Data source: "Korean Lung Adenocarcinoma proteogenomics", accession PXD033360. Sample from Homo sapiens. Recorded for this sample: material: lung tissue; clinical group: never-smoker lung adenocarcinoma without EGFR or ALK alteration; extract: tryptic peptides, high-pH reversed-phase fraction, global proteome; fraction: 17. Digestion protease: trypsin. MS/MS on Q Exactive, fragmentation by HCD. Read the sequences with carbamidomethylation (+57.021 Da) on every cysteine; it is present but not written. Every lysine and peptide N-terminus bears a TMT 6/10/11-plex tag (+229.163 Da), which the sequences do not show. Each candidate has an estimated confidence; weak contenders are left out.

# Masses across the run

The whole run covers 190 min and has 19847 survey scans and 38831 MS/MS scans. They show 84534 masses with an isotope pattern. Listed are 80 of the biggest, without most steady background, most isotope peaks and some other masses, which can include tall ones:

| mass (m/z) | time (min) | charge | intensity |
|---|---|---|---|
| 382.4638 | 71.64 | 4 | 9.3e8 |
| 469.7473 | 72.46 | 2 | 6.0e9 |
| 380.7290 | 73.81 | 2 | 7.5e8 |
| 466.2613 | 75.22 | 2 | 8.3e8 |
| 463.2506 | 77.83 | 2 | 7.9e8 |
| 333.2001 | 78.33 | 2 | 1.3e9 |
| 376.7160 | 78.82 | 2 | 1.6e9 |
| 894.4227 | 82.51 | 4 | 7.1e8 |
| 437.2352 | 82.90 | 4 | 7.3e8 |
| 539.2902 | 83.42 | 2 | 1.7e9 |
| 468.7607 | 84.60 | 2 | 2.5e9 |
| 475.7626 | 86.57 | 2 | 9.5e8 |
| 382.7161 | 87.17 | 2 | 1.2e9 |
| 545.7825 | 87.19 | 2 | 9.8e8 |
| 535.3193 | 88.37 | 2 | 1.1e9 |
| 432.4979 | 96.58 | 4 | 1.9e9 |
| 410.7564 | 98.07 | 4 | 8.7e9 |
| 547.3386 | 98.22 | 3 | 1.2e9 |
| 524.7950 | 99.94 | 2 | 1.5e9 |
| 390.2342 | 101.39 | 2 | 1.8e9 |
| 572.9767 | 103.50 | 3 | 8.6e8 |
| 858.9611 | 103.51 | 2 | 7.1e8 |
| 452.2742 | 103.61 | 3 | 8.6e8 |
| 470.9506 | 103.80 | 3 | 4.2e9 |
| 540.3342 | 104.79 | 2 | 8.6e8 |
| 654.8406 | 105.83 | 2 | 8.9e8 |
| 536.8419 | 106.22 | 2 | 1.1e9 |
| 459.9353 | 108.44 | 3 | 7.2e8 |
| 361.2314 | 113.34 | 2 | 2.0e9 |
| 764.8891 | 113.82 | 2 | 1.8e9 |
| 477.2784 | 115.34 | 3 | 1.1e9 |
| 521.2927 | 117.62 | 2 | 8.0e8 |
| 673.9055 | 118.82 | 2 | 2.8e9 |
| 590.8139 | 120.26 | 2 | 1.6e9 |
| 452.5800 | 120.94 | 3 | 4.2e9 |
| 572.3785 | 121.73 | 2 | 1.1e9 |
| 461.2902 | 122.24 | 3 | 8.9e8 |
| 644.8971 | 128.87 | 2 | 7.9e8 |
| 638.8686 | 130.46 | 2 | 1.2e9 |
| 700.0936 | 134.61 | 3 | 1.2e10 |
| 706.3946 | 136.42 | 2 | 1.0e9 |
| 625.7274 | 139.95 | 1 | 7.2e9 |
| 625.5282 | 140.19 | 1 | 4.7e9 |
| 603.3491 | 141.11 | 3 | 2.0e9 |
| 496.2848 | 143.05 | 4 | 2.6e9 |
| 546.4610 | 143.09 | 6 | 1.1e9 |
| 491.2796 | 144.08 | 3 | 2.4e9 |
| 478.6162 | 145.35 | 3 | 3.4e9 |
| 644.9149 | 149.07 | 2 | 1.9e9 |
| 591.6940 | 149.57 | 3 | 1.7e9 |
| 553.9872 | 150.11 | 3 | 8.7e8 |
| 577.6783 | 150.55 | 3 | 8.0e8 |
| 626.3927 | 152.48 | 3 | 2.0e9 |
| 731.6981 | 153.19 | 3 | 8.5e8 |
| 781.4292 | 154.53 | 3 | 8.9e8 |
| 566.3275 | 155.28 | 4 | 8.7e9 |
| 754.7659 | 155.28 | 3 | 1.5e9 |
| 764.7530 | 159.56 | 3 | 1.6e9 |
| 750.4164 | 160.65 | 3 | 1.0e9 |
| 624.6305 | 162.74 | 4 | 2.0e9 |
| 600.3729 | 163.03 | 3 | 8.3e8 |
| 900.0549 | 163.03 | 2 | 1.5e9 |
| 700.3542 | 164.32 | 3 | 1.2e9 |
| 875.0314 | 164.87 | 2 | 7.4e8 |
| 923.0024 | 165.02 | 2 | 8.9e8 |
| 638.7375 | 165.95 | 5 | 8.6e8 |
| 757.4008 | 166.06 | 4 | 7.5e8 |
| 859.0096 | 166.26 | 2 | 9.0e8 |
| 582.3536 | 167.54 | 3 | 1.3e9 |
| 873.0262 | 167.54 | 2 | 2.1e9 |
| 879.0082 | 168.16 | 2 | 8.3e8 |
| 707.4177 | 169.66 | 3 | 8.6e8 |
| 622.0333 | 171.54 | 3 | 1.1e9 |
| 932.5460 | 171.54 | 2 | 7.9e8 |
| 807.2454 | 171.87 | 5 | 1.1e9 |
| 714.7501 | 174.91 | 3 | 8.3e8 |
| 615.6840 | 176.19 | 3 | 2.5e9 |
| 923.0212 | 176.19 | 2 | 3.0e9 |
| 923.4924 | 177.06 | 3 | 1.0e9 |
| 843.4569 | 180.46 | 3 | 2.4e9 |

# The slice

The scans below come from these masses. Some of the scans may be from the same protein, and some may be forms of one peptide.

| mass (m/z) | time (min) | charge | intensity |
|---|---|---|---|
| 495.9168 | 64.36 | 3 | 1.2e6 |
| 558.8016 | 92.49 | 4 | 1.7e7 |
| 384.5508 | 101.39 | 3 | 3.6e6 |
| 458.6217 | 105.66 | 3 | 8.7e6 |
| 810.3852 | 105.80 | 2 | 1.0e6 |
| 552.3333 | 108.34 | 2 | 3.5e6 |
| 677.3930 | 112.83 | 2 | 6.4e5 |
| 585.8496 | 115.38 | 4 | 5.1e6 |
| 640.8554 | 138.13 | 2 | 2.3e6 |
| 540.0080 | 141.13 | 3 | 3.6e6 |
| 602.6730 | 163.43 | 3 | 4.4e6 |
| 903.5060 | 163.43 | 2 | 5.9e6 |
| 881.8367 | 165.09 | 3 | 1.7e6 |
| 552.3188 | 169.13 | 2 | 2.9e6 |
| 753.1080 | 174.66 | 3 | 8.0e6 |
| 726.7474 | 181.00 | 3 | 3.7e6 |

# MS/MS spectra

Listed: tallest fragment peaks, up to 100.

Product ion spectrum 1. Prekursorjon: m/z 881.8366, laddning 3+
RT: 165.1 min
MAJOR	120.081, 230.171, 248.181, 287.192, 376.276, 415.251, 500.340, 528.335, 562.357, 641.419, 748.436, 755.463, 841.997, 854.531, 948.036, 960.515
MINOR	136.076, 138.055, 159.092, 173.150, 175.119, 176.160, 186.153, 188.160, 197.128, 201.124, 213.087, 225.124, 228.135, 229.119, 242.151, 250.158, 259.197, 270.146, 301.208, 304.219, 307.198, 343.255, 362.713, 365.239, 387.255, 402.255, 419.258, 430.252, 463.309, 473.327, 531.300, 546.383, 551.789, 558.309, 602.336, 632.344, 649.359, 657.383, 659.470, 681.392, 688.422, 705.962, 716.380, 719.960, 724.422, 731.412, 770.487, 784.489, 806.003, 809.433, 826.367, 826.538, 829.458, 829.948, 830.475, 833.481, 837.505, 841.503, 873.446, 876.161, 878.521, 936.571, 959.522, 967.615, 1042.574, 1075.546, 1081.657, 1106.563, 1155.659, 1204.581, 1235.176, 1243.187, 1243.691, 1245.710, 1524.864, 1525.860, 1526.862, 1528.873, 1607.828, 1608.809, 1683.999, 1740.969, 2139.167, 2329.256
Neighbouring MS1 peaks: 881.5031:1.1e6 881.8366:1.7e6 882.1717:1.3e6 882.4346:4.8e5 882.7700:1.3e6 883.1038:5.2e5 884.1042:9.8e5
Putative peptide: GQIINVLNKEDPDWWK with an M+1 precursor, 99%
Source protein: Intersectin-1 (ITSN1, Q15811)
Fragment assignments:
  159.092 immonium W
  213.087 DP internal
  228.135 IN internal
  230.171 intact tag
  242.151 QI internal
  259.197 a1
  287.192 b1
  376.276 y1
  387.255 a2
  415.251 b2
  500.340 a3
  528.335 b3
  562.357 y2
  602.336 KED internal
  641.419 b4
  716.380 NKED internal
  719.960 b9(2+)
  731.412 y3-NH3
  748.436 y3
  755.463 b5
  784.489 b10(2+)
  826.538 a6
  833.481 b11-NH3(2+)
  837.505 b6-NH3
  841.997 b11(2+)
  854.531 b6
  948.036 b13(2+)
  960.515 y5
  967.615 b7
  1075.546 y6
  1081.657 b8
  1204.581 y7

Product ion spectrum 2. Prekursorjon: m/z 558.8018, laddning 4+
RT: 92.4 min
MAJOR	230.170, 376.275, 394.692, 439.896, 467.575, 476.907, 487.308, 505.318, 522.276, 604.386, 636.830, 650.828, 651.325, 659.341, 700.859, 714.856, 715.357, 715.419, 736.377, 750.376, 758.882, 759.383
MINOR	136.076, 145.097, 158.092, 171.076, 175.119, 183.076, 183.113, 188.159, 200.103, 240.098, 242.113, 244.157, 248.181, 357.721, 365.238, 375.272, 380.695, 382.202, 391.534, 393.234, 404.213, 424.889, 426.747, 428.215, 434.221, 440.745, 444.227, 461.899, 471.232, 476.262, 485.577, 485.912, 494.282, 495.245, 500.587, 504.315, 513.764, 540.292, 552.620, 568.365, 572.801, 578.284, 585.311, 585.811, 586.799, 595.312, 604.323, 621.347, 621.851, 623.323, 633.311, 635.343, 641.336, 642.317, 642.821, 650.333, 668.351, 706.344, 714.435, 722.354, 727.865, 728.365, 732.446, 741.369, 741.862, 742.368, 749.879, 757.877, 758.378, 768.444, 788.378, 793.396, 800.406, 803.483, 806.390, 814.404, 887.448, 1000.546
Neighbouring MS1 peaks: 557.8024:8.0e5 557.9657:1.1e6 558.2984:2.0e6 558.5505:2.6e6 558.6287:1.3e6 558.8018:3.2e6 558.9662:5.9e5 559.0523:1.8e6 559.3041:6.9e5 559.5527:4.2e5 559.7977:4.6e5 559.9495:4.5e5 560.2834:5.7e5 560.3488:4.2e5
Putative peptide: YEEHVREQQAQVEK with an M+1 precursor, 99%
Source protein: Splicing factor 3B subunit 2 (SF3B2, Q13435)
Fragment assignments:
  136.076 immonium Y
  200.103 QA internal
  230.170 intact tag
  244.157 y2-H2O(2+)
  357.721 y4-H2O(2+)
  365.238 a1
  376.275 y1
  391.534 b7(3+)
  393.234 b1
  394.692 b4(2+)
  428.215 AQVE internal
  434.221 b8(3+)
  444.227 b5(2+)
  476.907 b9(3+)
  487.308 y2-H2O
  494.282 a2
  500.587 b10(3+)
  505.318 y2
  513.764 b6-NH3(2+)
  522.276 b2
  578.284 b7-NH3(2+)
  586.799 b7(2+)
  604.386 y3
  623.323 a3
  633.311 b3-H2O
  642.317 b8-NH3(2+)
  642.821 b8-NH3(2+)+i
  650.828 b8(2+)
  651.325 b3
  706.344 b9-NH3(2+)
  714.435 y4-H2O
  714.856 b9(2+)
  715.357 b9(2+)+i
  715.419 y4-NH3
  732.446 y4
  741.369 b10-H2O(2+)
  741.862 b10-NH3(2+)
  742.368 b10-NH3(2+)+i
  750.376 b10(2+)
  788.378 b4
  803.483 y5
  814.404 b11(2+)
  887.448 b5

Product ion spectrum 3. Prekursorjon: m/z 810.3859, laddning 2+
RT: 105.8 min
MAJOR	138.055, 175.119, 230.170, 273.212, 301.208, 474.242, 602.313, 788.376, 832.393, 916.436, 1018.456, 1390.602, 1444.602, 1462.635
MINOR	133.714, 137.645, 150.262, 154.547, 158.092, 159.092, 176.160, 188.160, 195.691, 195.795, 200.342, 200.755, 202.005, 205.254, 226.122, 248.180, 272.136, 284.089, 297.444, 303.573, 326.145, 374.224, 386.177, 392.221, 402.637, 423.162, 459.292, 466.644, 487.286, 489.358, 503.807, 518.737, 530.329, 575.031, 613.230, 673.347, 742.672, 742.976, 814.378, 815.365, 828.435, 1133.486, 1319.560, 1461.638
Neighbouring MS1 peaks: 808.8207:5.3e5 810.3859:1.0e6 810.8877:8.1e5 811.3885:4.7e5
Putative peptide: AWDADQTEANNR, 99%
Source protein: Cadherin-related family member 2 (CDHR2, Q9BYE9)
Fragment assignments:
  158.092 y1-NH3
  159.092 immonium W
  175.119 y1
  230.170 intact tag
  272.136 y2-NH3
  273.212 a1
  301.208 b1
  386.177 y3-NH3
  459.292 a2
  474.242 y4
  487.286 b2
  602.313 b3
  673.347 b4
  788.376 b5
  814.378 y7-H2O
  815.365 y7-NH3
  832.393 y7
  916.436 b6
  1018.456 y9
  1133.486 y10
  1319.560 y11

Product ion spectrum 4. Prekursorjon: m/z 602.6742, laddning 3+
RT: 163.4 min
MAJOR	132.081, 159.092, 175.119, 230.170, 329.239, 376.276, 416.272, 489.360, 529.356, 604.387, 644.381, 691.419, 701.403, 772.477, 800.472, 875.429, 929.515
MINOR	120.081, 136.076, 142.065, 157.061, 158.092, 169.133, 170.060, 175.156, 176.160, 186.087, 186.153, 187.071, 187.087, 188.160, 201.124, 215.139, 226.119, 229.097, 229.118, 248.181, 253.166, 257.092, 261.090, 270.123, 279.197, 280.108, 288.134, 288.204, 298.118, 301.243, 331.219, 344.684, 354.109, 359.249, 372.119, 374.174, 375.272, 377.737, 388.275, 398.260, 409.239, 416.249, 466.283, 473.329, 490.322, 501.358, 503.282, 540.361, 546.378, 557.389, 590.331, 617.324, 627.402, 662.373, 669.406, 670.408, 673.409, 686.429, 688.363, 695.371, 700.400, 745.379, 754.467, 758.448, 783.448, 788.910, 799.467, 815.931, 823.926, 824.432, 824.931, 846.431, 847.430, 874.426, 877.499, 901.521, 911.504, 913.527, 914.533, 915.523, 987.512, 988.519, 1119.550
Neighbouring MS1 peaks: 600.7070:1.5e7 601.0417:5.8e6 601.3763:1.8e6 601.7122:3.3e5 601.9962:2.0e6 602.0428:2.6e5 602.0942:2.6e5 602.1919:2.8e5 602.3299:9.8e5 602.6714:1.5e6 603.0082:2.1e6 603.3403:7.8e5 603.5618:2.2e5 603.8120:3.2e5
Putative peptide: VSIDGVEWSDIK, 99%
Source protein: Phosphofurin acidic cluster sorting protein 1 (PACS1, Q6VY07)
Fragment assignments:
  159.092 immonium W
  201.124 SI internal
  229.118 ID internal
  230.170 intact tag
  301.243 a1
  329.239 b1
  359.249 y1-NH3
  376.276 y1
  388.275 a2
  398.260 b2-H2O
  416.272 b2
  489.360 y2
  501.358 a3
  529.356 b3
  604.387 y3
  644.381 b4
  673.409 y4-H2O
  691.419 y4
  701.403 b5
  772.477 a6
  800.472 b6
  877.499 y5
  901.521 a7
  911.504 b7-H2O
  929.515 b7

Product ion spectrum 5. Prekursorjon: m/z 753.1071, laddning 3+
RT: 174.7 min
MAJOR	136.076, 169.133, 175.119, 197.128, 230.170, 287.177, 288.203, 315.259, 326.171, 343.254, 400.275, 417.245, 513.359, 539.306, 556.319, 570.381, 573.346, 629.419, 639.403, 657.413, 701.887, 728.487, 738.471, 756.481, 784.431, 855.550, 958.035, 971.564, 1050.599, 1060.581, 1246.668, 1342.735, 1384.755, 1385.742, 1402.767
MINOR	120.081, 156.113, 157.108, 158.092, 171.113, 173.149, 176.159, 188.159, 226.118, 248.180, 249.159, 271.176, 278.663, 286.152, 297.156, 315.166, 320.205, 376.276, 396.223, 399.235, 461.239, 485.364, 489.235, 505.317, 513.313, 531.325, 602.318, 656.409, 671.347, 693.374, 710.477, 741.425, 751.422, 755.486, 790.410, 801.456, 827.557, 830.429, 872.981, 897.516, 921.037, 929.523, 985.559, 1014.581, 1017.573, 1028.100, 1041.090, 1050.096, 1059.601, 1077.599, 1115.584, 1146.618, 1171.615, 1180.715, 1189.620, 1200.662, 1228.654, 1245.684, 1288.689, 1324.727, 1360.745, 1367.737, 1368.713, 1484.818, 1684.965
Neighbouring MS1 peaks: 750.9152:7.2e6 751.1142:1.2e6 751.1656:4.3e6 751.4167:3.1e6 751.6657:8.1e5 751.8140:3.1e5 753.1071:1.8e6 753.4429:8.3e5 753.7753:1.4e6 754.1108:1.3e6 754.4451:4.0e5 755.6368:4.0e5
Putative peptide: LGLGSVVPVEYLLDRELR, 99%
Source protein: Lysine-specific demethylase 3B (KDM3B, Q7LBC6)
Fragment assignments:
  136.076 immonium Y
  157.108 y1-H2O
  158.092 y1-NH3
  169.133 VP-CO internal
  171.113 GL internal
  175.119 y1
  197.128 VP internal
  230.170 intact tag
  271.176 y2-NH3
  278.663 y4-NH3(2+)
  286.152 RE internal
  287.177 y4(2+)
  288.203 y2
  315.166 GLGS internal
  315.259 a1
  326.171 PVE internal
  343.254 b1
  399.235 y3-H2O
  400.275 b2
  417.245 y3
  485.364 a3
  489.235 PVEY internal
  513.359 b3
  539.306 y8(2+)
  556.319 y4-NH3
  570.381 b4
  573.346 y4
  602.318 PVEYL internal
  629.419 a5
  639.403 b5-H2O
  657.413 b5
  671.347 y5-NH3
  693.374 y11-NH3(2+)
  701.887 y11(2+)
  728.487 a6
  738.471 b6-H2O
  751.422 y12(2+)
  756.481 b6
  784.431 y6-NH3
  801.456 y6
  827.557 a7
  855.550 b7
  872.981 y15(2+)
  897.516 y7-NH3
  921.037 b15(2+)
  929.523 y16(2+)
  958.035 y17(2+)
  985.559 b16(2+)
  1059.601 y8-H2O
  1060.581 y8-NH3
  1077.599 y8
  1180.715 b10
  1189.620 y9-NH3
  1288.689 y10-NH3
  1384.755 y11-H2O
  1385.742 y11-NH3
  1402.767 y11
  1484.818 y12-NH3
  1684.965 b14

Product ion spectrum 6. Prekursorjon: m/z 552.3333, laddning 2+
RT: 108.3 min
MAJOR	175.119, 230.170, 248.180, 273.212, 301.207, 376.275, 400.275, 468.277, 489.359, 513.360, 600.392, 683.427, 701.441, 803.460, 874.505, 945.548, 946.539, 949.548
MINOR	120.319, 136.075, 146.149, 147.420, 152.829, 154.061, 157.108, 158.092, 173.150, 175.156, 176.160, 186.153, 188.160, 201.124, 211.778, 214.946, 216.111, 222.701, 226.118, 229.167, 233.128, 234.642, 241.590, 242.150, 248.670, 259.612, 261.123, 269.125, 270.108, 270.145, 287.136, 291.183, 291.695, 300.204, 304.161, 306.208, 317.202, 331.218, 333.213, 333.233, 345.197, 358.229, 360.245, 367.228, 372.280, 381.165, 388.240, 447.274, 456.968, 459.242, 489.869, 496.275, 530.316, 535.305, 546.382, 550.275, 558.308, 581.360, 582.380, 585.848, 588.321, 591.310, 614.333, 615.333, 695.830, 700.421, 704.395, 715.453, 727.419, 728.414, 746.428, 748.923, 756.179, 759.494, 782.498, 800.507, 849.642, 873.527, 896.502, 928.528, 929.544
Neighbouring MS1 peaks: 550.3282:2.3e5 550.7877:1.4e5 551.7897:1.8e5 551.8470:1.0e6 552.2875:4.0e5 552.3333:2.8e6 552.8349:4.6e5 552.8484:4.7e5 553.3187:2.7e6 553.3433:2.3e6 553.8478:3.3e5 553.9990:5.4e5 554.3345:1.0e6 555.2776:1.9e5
Putative peptide: AVISTVER, 99%
Source protein: Epidermal growth factor receptor kinase substrate 8-like protein 1 (EPS8L1, Q8TE68)
Fragment assignments:
  157.108 y1-H2O
  158.092 y1-NH3
  175.119 y1
  230.170 intact tag
  273.212 a1
  287.136 y2-NH3
  301.207 b1
  304.161 y2
  372.280 a2
  400.275 b2
  513.360 b3
  582.380 b4-H2O
  591.310 y5
  600.392 b4
  683.427 b5-H2O
  701.441 b5
  704.395 y6
  782.498 b6-H2O
  800.507 b6
  803.460 y7
  929.544 b7

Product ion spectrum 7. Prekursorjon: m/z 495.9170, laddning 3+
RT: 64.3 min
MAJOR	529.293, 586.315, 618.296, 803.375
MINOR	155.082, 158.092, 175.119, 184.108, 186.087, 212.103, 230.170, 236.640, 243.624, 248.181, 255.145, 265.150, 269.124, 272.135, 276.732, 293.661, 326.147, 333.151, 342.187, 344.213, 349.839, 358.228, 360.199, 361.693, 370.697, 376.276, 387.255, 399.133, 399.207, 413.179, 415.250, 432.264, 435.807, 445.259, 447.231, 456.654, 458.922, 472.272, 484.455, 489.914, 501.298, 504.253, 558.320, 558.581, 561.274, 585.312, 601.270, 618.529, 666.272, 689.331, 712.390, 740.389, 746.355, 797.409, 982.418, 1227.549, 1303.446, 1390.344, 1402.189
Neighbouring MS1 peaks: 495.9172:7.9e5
Putative peptide: GGAGGGPGGAGGGSGQR, 99%
Source protein: Phosphofurin acidic cluster sorting protein 1 (PACS1, Q6VY07)
Fragment assignments:
  155.082 GP internal
  158.092 y1-NH3
  175.119 y1
  186.087 GQ internal
  212.103 GGP internal
  230.170 intact tag
  243.624 y5-H2O(2+)
  269.124 GGGP internal
  272.135 y6-H2O(2+)
  342.187 y3-H2O
  344.213 b2
  360.199 y3
  387.255 a3
  415.250 b3
  447.231 y4
  472.272 b4
  489.914 precursor-H2O(3+)
  501.298 a5
  504.253 y5
  529.293 b5
  558.320 a6
  561.274 y6
  586.315 b6
  601.270 y7-NH3
  618.296 y7
  689.331 y8
  712.390 a8
  740.389 b8
  746.355 y9
  797.409 b9
  803.375 y10

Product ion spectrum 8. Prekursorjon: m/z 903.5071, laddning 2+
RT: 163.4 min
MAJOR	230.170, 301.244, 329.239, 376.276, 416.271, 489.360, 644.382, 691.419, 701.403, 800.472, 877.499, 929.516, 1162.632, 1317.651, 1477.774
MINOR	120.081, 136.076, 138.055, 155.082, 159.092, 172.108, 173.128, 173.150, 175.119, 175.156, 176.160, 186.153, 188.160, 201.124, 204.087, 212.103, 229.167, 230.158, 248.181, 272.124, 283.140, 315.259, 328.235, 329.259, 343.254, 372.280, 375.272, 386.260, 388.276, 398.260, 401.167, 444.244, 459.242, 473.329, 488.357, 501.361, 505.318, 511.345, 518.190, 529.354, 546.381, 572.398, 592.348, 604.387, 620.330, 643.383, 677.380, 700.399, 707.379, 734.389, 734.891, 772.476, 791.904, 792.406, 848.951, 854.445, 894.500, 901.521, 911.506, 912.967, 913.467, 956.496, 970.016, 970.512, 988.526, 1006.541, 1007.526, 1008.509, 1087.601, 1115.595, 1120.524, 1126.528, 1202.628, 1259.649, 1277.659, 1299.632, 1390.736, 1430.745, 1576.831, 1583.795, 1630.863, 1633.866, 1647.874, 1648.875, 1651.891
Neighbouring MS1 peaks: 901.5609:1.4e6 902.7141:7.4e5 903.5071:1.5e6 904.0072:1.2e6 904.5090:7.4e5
The same neutral mass as scan 4, at another charge and at about the same time. Recurring here: that scan's b5, b6, b7, y1, y2, y3, y4 and y5.
Putative peptide: VSIDGVEWSDIK, 99%
Source protein: Phosphofurin acidic cluster sorting protein 1 (PACS1, Q6VY07)
Fragment assignments:
  159.092 immonium W
  173.128 SI-CO internal
  201.124 SI internal
  230.170 intact tag
  272.124 DGV internal
  301.244 a1
  329.239 b1
  376.276 y1
  388.276 a2
  398.260 b2-H2O
  401.167 DGVE internal
  416.271 b2
  489.360 y2
  501.361 a3
  511.345 b3-H2O
  518.190 EWSD internal
  529.354 b3
  604.387 y3
  644.382 b4
  691.419 y4
  701.403 b5
  772.476 a6
  800.472 b6
  877.499 y5
  894.500 precursor-H2O(2+)
  901.521 a7
  911.506 b7-H2O
  929.516 b7
  988.526 y6-H2O
  1006.541 y6
  1087.601 y7-H2O
  1115.595 b8
  1162.632 y8
  1202.628 b9
  1259.649 y9-H2O
  1277.659 y9
  1299.632 b10-H2O
  1317.651 b10
  1390.736 y10
  1430.745 b11
  1477.774 y11

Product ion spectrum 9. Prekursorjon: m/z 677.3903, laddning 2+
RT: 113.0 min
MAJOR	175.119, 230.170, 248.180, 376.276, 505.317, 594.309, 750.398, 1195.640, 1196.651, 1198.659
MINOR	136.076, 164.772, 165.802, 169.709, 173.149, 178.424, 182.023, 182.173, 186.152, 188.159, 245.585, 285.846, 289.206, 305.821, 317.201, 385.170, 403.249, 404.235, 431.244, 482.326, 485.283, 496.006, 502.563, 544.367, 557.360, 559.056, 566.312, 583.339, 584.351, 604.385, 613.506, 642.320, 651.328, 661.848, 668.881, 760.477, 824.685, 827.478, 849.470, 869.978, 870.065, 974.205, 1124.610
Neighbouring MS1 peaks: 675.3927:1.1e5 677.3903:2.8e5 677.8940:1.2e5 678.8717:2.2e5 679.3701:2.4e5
Putative peptide: SNYGVVEK, 99%
Source protein: Uncharacterized protein KIAA0408 (KIAA0408, Q6ZU52)
Fragment assignments:
  136.076 immonium Y
  230.170 intact tag
  289.206 a1
  317.201 b1
  376.276 y1
  403.249 a2
  431.244 b2
  505.317 y2
  566.312 a3
  594.309 b3
  604.385 y3
  651.328 b4
  668.881 precursor-NH3(2+)
  750.398 b5
  760.477 y5
  849.470 b6

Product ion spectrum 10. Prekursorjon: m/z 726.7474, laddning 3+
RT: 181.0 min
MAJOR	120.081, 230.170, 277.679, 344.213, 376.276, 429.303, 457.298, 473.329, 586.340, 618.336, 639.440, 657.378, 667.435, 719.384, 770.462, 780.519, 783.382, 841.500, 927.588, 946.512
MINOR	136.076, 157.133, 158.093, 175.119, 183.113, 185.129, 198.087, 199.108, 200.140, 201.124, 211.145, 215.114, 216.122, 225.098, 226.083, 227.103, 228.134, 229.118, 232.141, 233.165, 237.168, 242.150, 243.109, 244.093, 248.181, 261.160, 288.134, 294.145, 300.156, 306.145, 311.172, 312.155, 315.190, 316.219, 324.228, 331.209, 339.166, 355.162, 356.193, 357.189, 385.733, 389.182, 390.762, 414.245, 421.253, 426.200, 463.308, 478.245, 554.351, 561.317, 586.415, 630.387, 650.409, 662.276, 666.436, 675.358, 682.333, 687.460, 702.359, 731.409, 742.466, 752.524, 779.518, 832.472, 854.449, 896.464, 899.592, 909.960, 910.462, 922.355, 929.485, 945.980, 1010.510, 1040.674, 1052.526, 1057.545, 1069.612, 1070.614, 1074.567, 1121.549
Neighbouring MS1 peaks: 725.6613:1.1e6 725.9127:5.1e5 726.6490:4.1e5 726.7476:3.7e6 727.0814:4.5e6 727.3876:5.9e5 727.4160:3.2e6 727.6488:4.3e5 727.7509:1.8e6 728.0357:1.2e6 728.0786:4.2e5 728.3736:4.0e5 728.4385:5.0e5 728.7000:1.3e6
Putative peptide: NIPLLFLQNITGFM[Oxidation]VGR, 99%
Source protein: Methylcrotonoyl-CoA carboxylase beta chain, mitochondrial (MCCC2, Q9HCC0)
Fragment assignments:
  120.081 immonium F
  158.093 y1-NH3
  175.119 y1
  200.140 NI-CO internal
  211.145 IP internal
  215.114 y2-NH3
  228.134 NI internal
  230.170 intact tag
  232.141 y2
  233.165 LF-CO internal
  242.150 LQ internal
  243.109 QN internal
  261.160 LF internal
  288.134 TGF-H2O internal
  306.145 TGF internal
  316.219 a1
  324.228 IPL internal
  331.209 y3
  344.213 b1
  356.193 LQN internal
  414.245 y4-CH4SO
  429.303 a2
  457.298 b2
  478.245 y4
  554.351 b3
  561.317 y5-CH4SO
  618.336 y6-CH4SO
  639.440 a4
  650.409 b4-NH3
  667.435 b4
  682.333 y6
  719.384 y7-CH4SO
  752.524 a5
  780.519 b5
  783.382 y7
  832.472 y8-CH4SO
  896.464 y8
  899.592 a6
  927.588 b6
  946.512 y9-CH4SO
  1010.510 y9
  1040.674 b7
  1074.567 y10-CH4SO
  1121.549 y10-NH3

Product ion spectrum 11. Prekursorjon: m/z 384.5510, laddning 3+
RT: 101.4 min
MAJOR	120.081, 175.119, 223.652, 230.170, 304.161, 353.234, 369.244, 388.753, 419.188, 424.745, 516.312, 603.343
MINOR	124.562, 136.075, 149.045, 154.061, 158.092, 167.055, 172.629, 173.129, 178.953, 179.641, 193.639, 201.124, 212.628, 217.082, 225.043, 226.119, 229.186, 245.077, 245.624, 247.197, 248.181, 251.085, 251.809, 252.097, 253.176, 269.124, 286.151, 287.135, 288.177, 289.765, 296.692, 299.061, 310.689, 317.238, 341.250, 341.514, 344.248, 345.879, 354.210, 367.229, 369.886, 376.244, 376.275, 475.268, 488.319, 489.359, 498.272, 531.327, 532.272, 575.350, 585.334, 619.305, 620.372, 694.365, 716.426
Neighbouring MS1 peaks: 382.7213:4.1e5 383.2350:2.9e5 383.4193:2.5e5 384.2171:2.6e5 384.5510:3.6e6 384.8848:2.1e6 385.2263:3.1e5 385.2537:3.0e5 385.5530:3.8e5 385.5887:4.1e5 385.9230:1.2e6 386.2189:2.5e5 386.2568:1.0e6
Putative peptide: RFSLDER, 99%
Source protein: Lysine-specific demethylase 3B (KDM3B, Q7LBC6)
Fragment assignments:
  120.081 immonium F
  158.092 y1-NH3
  173.129 SL-CO internal
  175.119 y1
  193.639 b1(2+)
  201.124 SL internal
  217.082 DE-CO internal
  230.170 intact tag
  245.077 DE internal
  286.151 y2-H2O
  287.135 y2-NH3
  304.161 y2
  310.689 b3(2+)
  367.229 b4(2+)
  419.188 y3
  424.745 b5(2+)
  516.312 b2-NH3
  532.272 y4
  603.343 b3-NH3
  619.305 y5
  620.372 b3
  716.426 b4-NH3

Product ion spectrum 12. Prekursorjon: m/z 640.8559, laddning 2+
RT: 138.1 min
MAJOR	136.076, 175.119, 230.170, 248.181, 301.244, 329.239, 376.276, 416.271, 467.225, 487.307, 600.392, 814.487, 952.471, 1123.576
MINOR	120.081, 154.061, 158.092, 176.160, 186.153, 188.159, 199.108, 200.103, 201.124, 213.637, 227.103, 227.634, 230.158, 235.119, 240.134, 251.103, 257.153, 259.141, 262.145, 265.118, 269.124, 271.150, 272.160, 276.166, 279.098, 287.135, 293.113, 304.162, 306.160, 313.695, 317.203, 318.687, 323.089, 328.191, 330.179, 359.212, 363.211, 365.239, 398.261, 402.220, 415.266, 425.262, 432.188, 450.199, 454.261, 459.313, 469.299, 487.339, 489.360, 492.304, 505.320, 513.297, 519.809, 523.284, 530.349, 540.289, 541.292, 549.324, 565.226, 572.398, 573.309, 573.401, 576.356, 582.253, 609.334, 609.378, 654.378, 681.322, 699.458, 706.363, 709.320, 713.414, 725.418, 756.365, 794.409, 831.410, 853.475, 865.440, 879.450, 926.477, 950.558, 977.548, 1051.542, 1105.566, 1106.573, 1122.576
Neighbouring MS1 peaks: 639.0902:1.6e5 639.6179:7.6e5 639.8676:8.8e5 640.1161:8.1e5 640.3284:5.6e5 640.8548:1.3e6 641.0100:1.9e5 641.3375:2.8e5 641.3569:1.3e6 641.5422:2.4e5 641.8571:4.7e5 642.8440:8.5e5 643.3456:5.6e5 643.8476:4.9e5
Putative peptide: VSALVDYER, 99%
Source protein: Cadherin-related family member 2 (CDHR2, Q9BYE9)
Fragment assignments:
  136.076 immonium Y
  158.092 y1-NH3
  175.119 y1
  230.170 intact tag
  251.103 DY-CO internal
  265.118 YE-CO internal
  272.160 SAL internal
  279.098 DY internal
  287.135 y2-NH3
  293.113 YE internal
  301.244 a1
  304.162 y2
  329.239 b1
  398.261 b2-H2O
  416.271 b2
  450.199 y3-NH3
  459.313 a3
  467.225 y3
  469.299 b3-H2O
  487.307 b3
  565.226 y4-NH3
  572.398 a4
  582.253 y4
  600.392 b4
  681.322 y5
  699.458 b5
  794.409 y6
  814.487 b6
  865.440 y7
  952.471 y8
  977.548 b7

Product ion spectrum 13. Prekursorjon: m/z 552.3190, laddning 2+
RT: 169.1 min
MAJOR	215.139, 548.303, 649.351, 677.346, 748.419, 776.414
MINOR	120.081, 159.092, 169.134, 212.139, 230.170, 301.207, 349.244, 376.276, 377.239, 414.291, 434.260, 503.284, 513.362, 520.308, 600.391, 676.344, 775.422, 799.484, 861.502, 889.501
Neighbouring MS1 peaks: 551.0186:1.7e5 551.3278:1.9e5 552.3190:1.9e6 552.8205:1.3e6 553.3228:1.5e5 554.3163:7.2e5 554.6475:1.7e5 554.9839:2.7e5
Putative peptide: FGNEVIPV, 99%
Source protein: Acetyl-CoA acetyltransferase, mitochondrial (ACAT1, P24752)
Fragment assignments:
  120.081 immonium F
  215.139 y2
  230.170 intact tag
  349.244 a1
  377.239 b1
  434.260 b2
  520.308 a3
  548.303 b3
  649.351 a4
  677.346 b4
  748.419 a5
  776.414 b5
  861.502 a6
  889.501 b6

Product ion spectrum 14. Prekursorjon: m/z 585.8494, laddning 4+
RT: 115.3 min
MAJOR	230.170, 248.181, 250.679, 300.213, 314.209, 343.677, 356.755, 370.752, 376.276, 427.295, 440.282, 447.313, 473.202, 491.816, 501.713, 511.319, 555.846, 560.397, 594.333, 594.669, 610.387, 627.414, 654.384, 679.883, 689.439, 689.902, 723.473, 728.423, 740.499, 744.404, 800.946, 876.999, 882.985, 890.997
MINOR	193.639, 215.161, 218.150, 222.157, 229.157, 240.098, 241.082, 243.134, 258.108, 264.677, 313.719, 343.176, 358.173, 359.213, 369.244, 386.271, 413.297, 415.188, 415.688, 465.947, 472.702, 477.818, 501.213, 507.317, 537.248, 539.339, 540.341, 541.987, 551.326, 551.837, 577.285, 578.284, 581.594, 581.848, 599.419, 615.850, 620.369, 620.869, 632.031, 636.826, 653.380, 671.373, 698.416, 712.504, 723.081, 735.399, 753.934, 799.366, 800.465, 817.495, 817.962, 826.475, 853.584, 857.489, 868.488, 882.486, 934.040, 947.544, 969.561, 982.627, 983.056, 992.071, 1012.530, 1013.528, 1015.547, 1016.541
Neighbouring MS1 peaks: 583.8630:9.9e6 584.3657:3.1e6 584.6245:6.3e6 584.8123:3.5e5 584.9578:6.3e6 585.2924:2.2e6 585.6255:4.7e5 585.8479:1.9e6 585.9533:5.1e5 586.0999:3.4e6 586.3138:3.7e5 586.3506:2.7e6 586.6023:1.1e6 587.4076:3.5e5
Putative peptide: RAAVLLEQERQQEIAK, 99%
Source protein: Splicing factor 3B subunit 2 (SF3B2, Q13435)
Fragment assignments:
  193.639 b1(2+)
  229.157 b2(2+)
  230.170 intact tag
  240.098 EQ-H2O internal
  243.134 LE internal
  258.108 EQ internal
  264.677 b3(2+)
  314.209 b4(2+)
  370.752 b5(2+)
  376.276 y1
  386.271 b1
  427.295 b6(2+)
  440.282 b2-NH3
  447.313 y2
  465.947 b10(3+)
  491.816 b7(2+)
  511.319 b3-NH3
  555.846 b8(2+)
  560.397 y3
  581.594 precursor-NH3(4+)
  581.848 precursor-NH3(4+)+i
  594.333 b13(3+)
  594.669 b13(3+)+i
  599.419 a4
  610.387 b4-NH3
  615.850 y8(2+)
  620.369 b9(2+)
  620.869 b9(2+)+i
  627.414 b4
  632.031 b14(3+)
  671.373 y9-NH3(2+)
  679.883 y9(2+)
  689.439 y4
  689.902 b10-NH3(2+)
  698.416 b10(2+)
  712.504 a5
  723.473 b5-NH3
  735.399 y10-H2O(2+)
  740.499 b5
  744.404 y10(2+)
  753.934 b11-NH3(2+)
  800.465 y5-NH3
  800.946 y11(2+)
  817.495 y5
  817.962 b12-NH3(2+)
  826.475 b12(2+)
  853.584 b6
  857.489 y12(2+)
  882.486 b13-NH3(2+)
  882.985 b13-NH3(2+)+i
  890.997 b13(2+)
  947.544 b14(2+)
  982.627 b7
  983.056 b15(2+)

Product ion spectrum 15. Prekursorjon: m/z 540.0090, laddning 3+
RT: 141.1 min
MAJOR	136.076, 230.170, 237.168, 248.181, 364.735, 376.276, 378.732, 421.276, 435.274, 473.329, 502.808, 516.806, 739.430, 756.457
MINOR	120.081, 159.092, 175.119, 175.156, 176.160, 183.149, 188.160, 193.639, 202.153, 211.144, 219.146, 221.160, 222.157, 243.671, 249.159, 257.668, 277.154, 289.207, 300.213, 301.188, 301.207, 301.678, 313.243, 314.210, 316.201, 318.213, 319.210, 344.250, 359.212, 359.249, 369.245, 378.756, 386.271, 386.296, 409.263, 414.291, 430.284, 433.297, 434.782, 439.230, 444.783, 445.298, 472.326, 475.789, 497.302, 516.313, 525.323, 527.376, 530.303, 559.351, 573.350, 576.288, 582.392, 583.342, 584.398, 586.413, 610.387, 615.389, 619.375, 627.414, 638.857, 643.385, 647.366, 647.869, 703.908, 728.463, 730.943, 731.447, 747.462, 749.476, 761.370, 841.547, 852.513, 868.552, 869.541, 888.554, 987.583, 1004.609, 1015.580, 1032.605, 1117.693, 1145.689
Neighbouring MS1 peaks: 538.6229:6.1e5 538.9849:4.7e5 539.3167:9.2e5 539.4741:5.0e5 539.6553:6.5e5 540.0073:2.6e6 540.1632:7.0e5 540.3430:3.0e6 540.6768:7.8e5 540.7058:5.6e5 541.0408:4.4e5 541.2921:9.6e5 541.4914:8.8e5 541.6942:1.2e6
Putative peptide: RQLELYLPK, 99%
Source protein: Plasma serine protease inhibitor (SERPINA5, P05154)
Fragment assignments:
  136.076 immonium Y
  183.149 LP-CO internal
  193.639 b1(2+)
  211.144 LP internal
  230.170 intact tag
  237.168 y2(2+)
  249.159 b2-NH3(2+)
  257.668 b2(2+)
  277.154 LY internal
  314.210 b3(2+)
  359.249 y1-NH3
  376.276 y1
  378.732 b4(2+)
  386.271 b1
  435.274 b5(2+)
  473.329 y2
  497.302 b2-NH3
  516.806 b6(2+)
  573.350 b7(2+)
  586.413 y3
  610.387 b3-NH3
  627.414 b3
  728.463 a4
  739.430 b4-NH3
  749.476 y4
  756.457 b4
  841.547 a5
  852.513 b5-NH3
  869.541 b5
  1004.609 a6
  1015.580 b6-NH3
  1032.605 b6
  1117.693 a7
  1145.689 b7

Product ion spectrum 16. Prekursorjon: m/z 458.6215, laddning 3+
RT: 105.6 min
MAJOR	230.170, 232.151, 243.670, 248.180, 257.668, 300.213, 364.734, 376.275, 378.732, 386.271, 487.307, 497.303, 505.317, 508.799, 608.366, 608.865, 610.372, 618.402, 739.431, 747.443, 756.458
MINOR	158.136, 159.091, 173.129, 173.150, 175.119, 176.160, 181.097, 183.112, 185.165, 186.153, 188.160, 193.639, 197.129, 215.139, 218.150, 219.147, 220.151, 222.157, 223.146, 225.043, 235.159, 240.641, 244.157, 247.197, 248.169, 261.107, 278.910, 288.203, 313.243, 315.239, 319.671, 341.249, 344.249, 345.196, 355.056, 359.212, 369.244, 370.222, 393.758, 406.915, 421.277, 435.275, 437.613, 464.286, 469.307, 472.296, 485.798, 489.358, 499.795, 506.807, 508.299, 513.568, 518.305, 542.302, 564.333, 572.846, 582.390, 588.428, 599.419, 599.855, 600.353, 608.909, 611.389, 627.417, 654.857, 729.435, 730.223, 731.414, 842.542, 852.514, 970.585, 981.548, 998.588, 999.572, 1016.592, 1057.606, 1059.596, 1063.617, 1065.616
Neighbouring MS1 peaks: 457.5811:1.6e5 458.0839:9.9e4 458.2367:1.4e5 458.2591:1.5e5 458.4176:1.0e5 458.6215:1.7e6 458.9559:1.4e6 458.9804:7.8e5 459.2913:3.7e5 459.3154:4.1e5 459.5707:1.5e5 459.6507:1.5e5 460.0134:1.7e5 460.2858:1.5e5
Putative peptide: RQLELEK, 98%
Source protein: Intersectin-1 (ITSN1, Q15811) (or a close relative)
Fragment assignments:
  193.639 b1(2+)
  230.170 intact tag
  244.157 y2-H2O(2+)
  257.668 b2(2+)
  370.222 b4-NH3(2+)
  376.275 y1
  378.732 b4(2+)
  386.271 b1
  435.275 b5(2+)
  487.307 y2-H2O
  497.303 b2-NH3
  499.795 b6(2+)
  505.317 y2
  599.419 a3
  618.402 y3
  627.417 b3
  729.435 y4-H2O
  739.431 b4-NH3
  747.443 y4
  756.458 b4
  852.514 b5-NH3
  970.585 y6-H2O
  981.548 b6-NH3
  998.588 b6

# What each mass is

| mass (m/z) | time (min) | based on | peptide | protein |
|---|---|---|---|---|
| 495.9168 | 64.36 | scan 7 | GGAGGGPGGAGGGSGQR | PACS1 |
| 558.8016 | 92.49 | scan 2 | YEEHVREQQAQVEK with an M+1 precursor | SF3B2 |
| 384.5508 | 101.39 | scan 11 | RFSLDER | KDM3B |
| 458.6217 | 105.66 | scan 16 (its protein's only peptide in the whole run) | RQLELEK | ITSN1 (or a close relative) (rests on one peptide) |
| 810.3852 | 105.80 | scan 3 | AWDADQTEANNR | CDHR2 |
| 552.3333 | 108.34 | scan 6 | AVISTVER | EPS8L1 |
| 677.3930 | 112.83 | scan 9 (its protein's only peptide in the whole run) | SNYGVVEK | KIAA0408 (rests on one peptide) |
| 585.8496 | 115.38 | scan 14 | RAAVLLEQERQQEIAK | SF3B2 |
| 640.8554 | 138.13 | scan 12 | VSALVDYER | CDHR2 |
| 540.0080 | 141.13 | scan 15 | RQLELYLPK | SERPINA5 |
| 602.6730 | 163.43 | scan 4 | VSIDGVEWSDIK | PACS1 |
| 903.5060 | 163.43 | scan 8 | VSIDGVEWSDIK | PACS1 |
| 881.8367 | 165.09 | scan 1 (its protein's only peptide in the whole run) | GQIINVLNKEDPDWWK with an M+1 precursor | ITSN1 (rests on one peptide) |
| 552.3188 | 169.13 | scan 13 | FGNEVIPV | ACAT1 |
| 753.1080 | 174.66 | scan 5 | LGLGSVVPVEYLLDRELR | KDM3B |
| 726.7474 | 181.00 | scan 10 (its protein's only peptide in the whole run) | NIPLLFLQNITGFM[Oxidation]VGR | MCCC2 (rests on one peptide) |

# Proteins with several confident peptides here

- Scans 1 and 16: 2 peptides of Intersectin-1 (ITSN1, Q15811). These scans cover residues 405-411 and 1179-1194 of its 1721 residues. 1 of the peptides could also come from a close relative.
- Scans 2 and 14: 2 peptides of Splicing factor 3B subunit 2 (SF3B2, Q13435). These scans cover residues 183-198 and 844-857 of its 895 residues.
- Scans 3 and 12: 2 peptides of Cadherin-related family member 2 (CDHR2, Q9BYE9). These scans cover residues 435-443 and 718-729 of its 1310 residues.
- Scans 4, 7 and 8: 2 peptides of Phosphofurin acidic cluster sorting protein 1 (PACS1, Q6VY07). These scans cover residues 5-21 and 926-937 of its 963 residues.
- Scans 5 and 11: 2 peptides of Lysine-specific demethylase 3B (KDM3B, Q7LBC6). These scans cover residues 129-146 and 796-802 of its 1761 residues.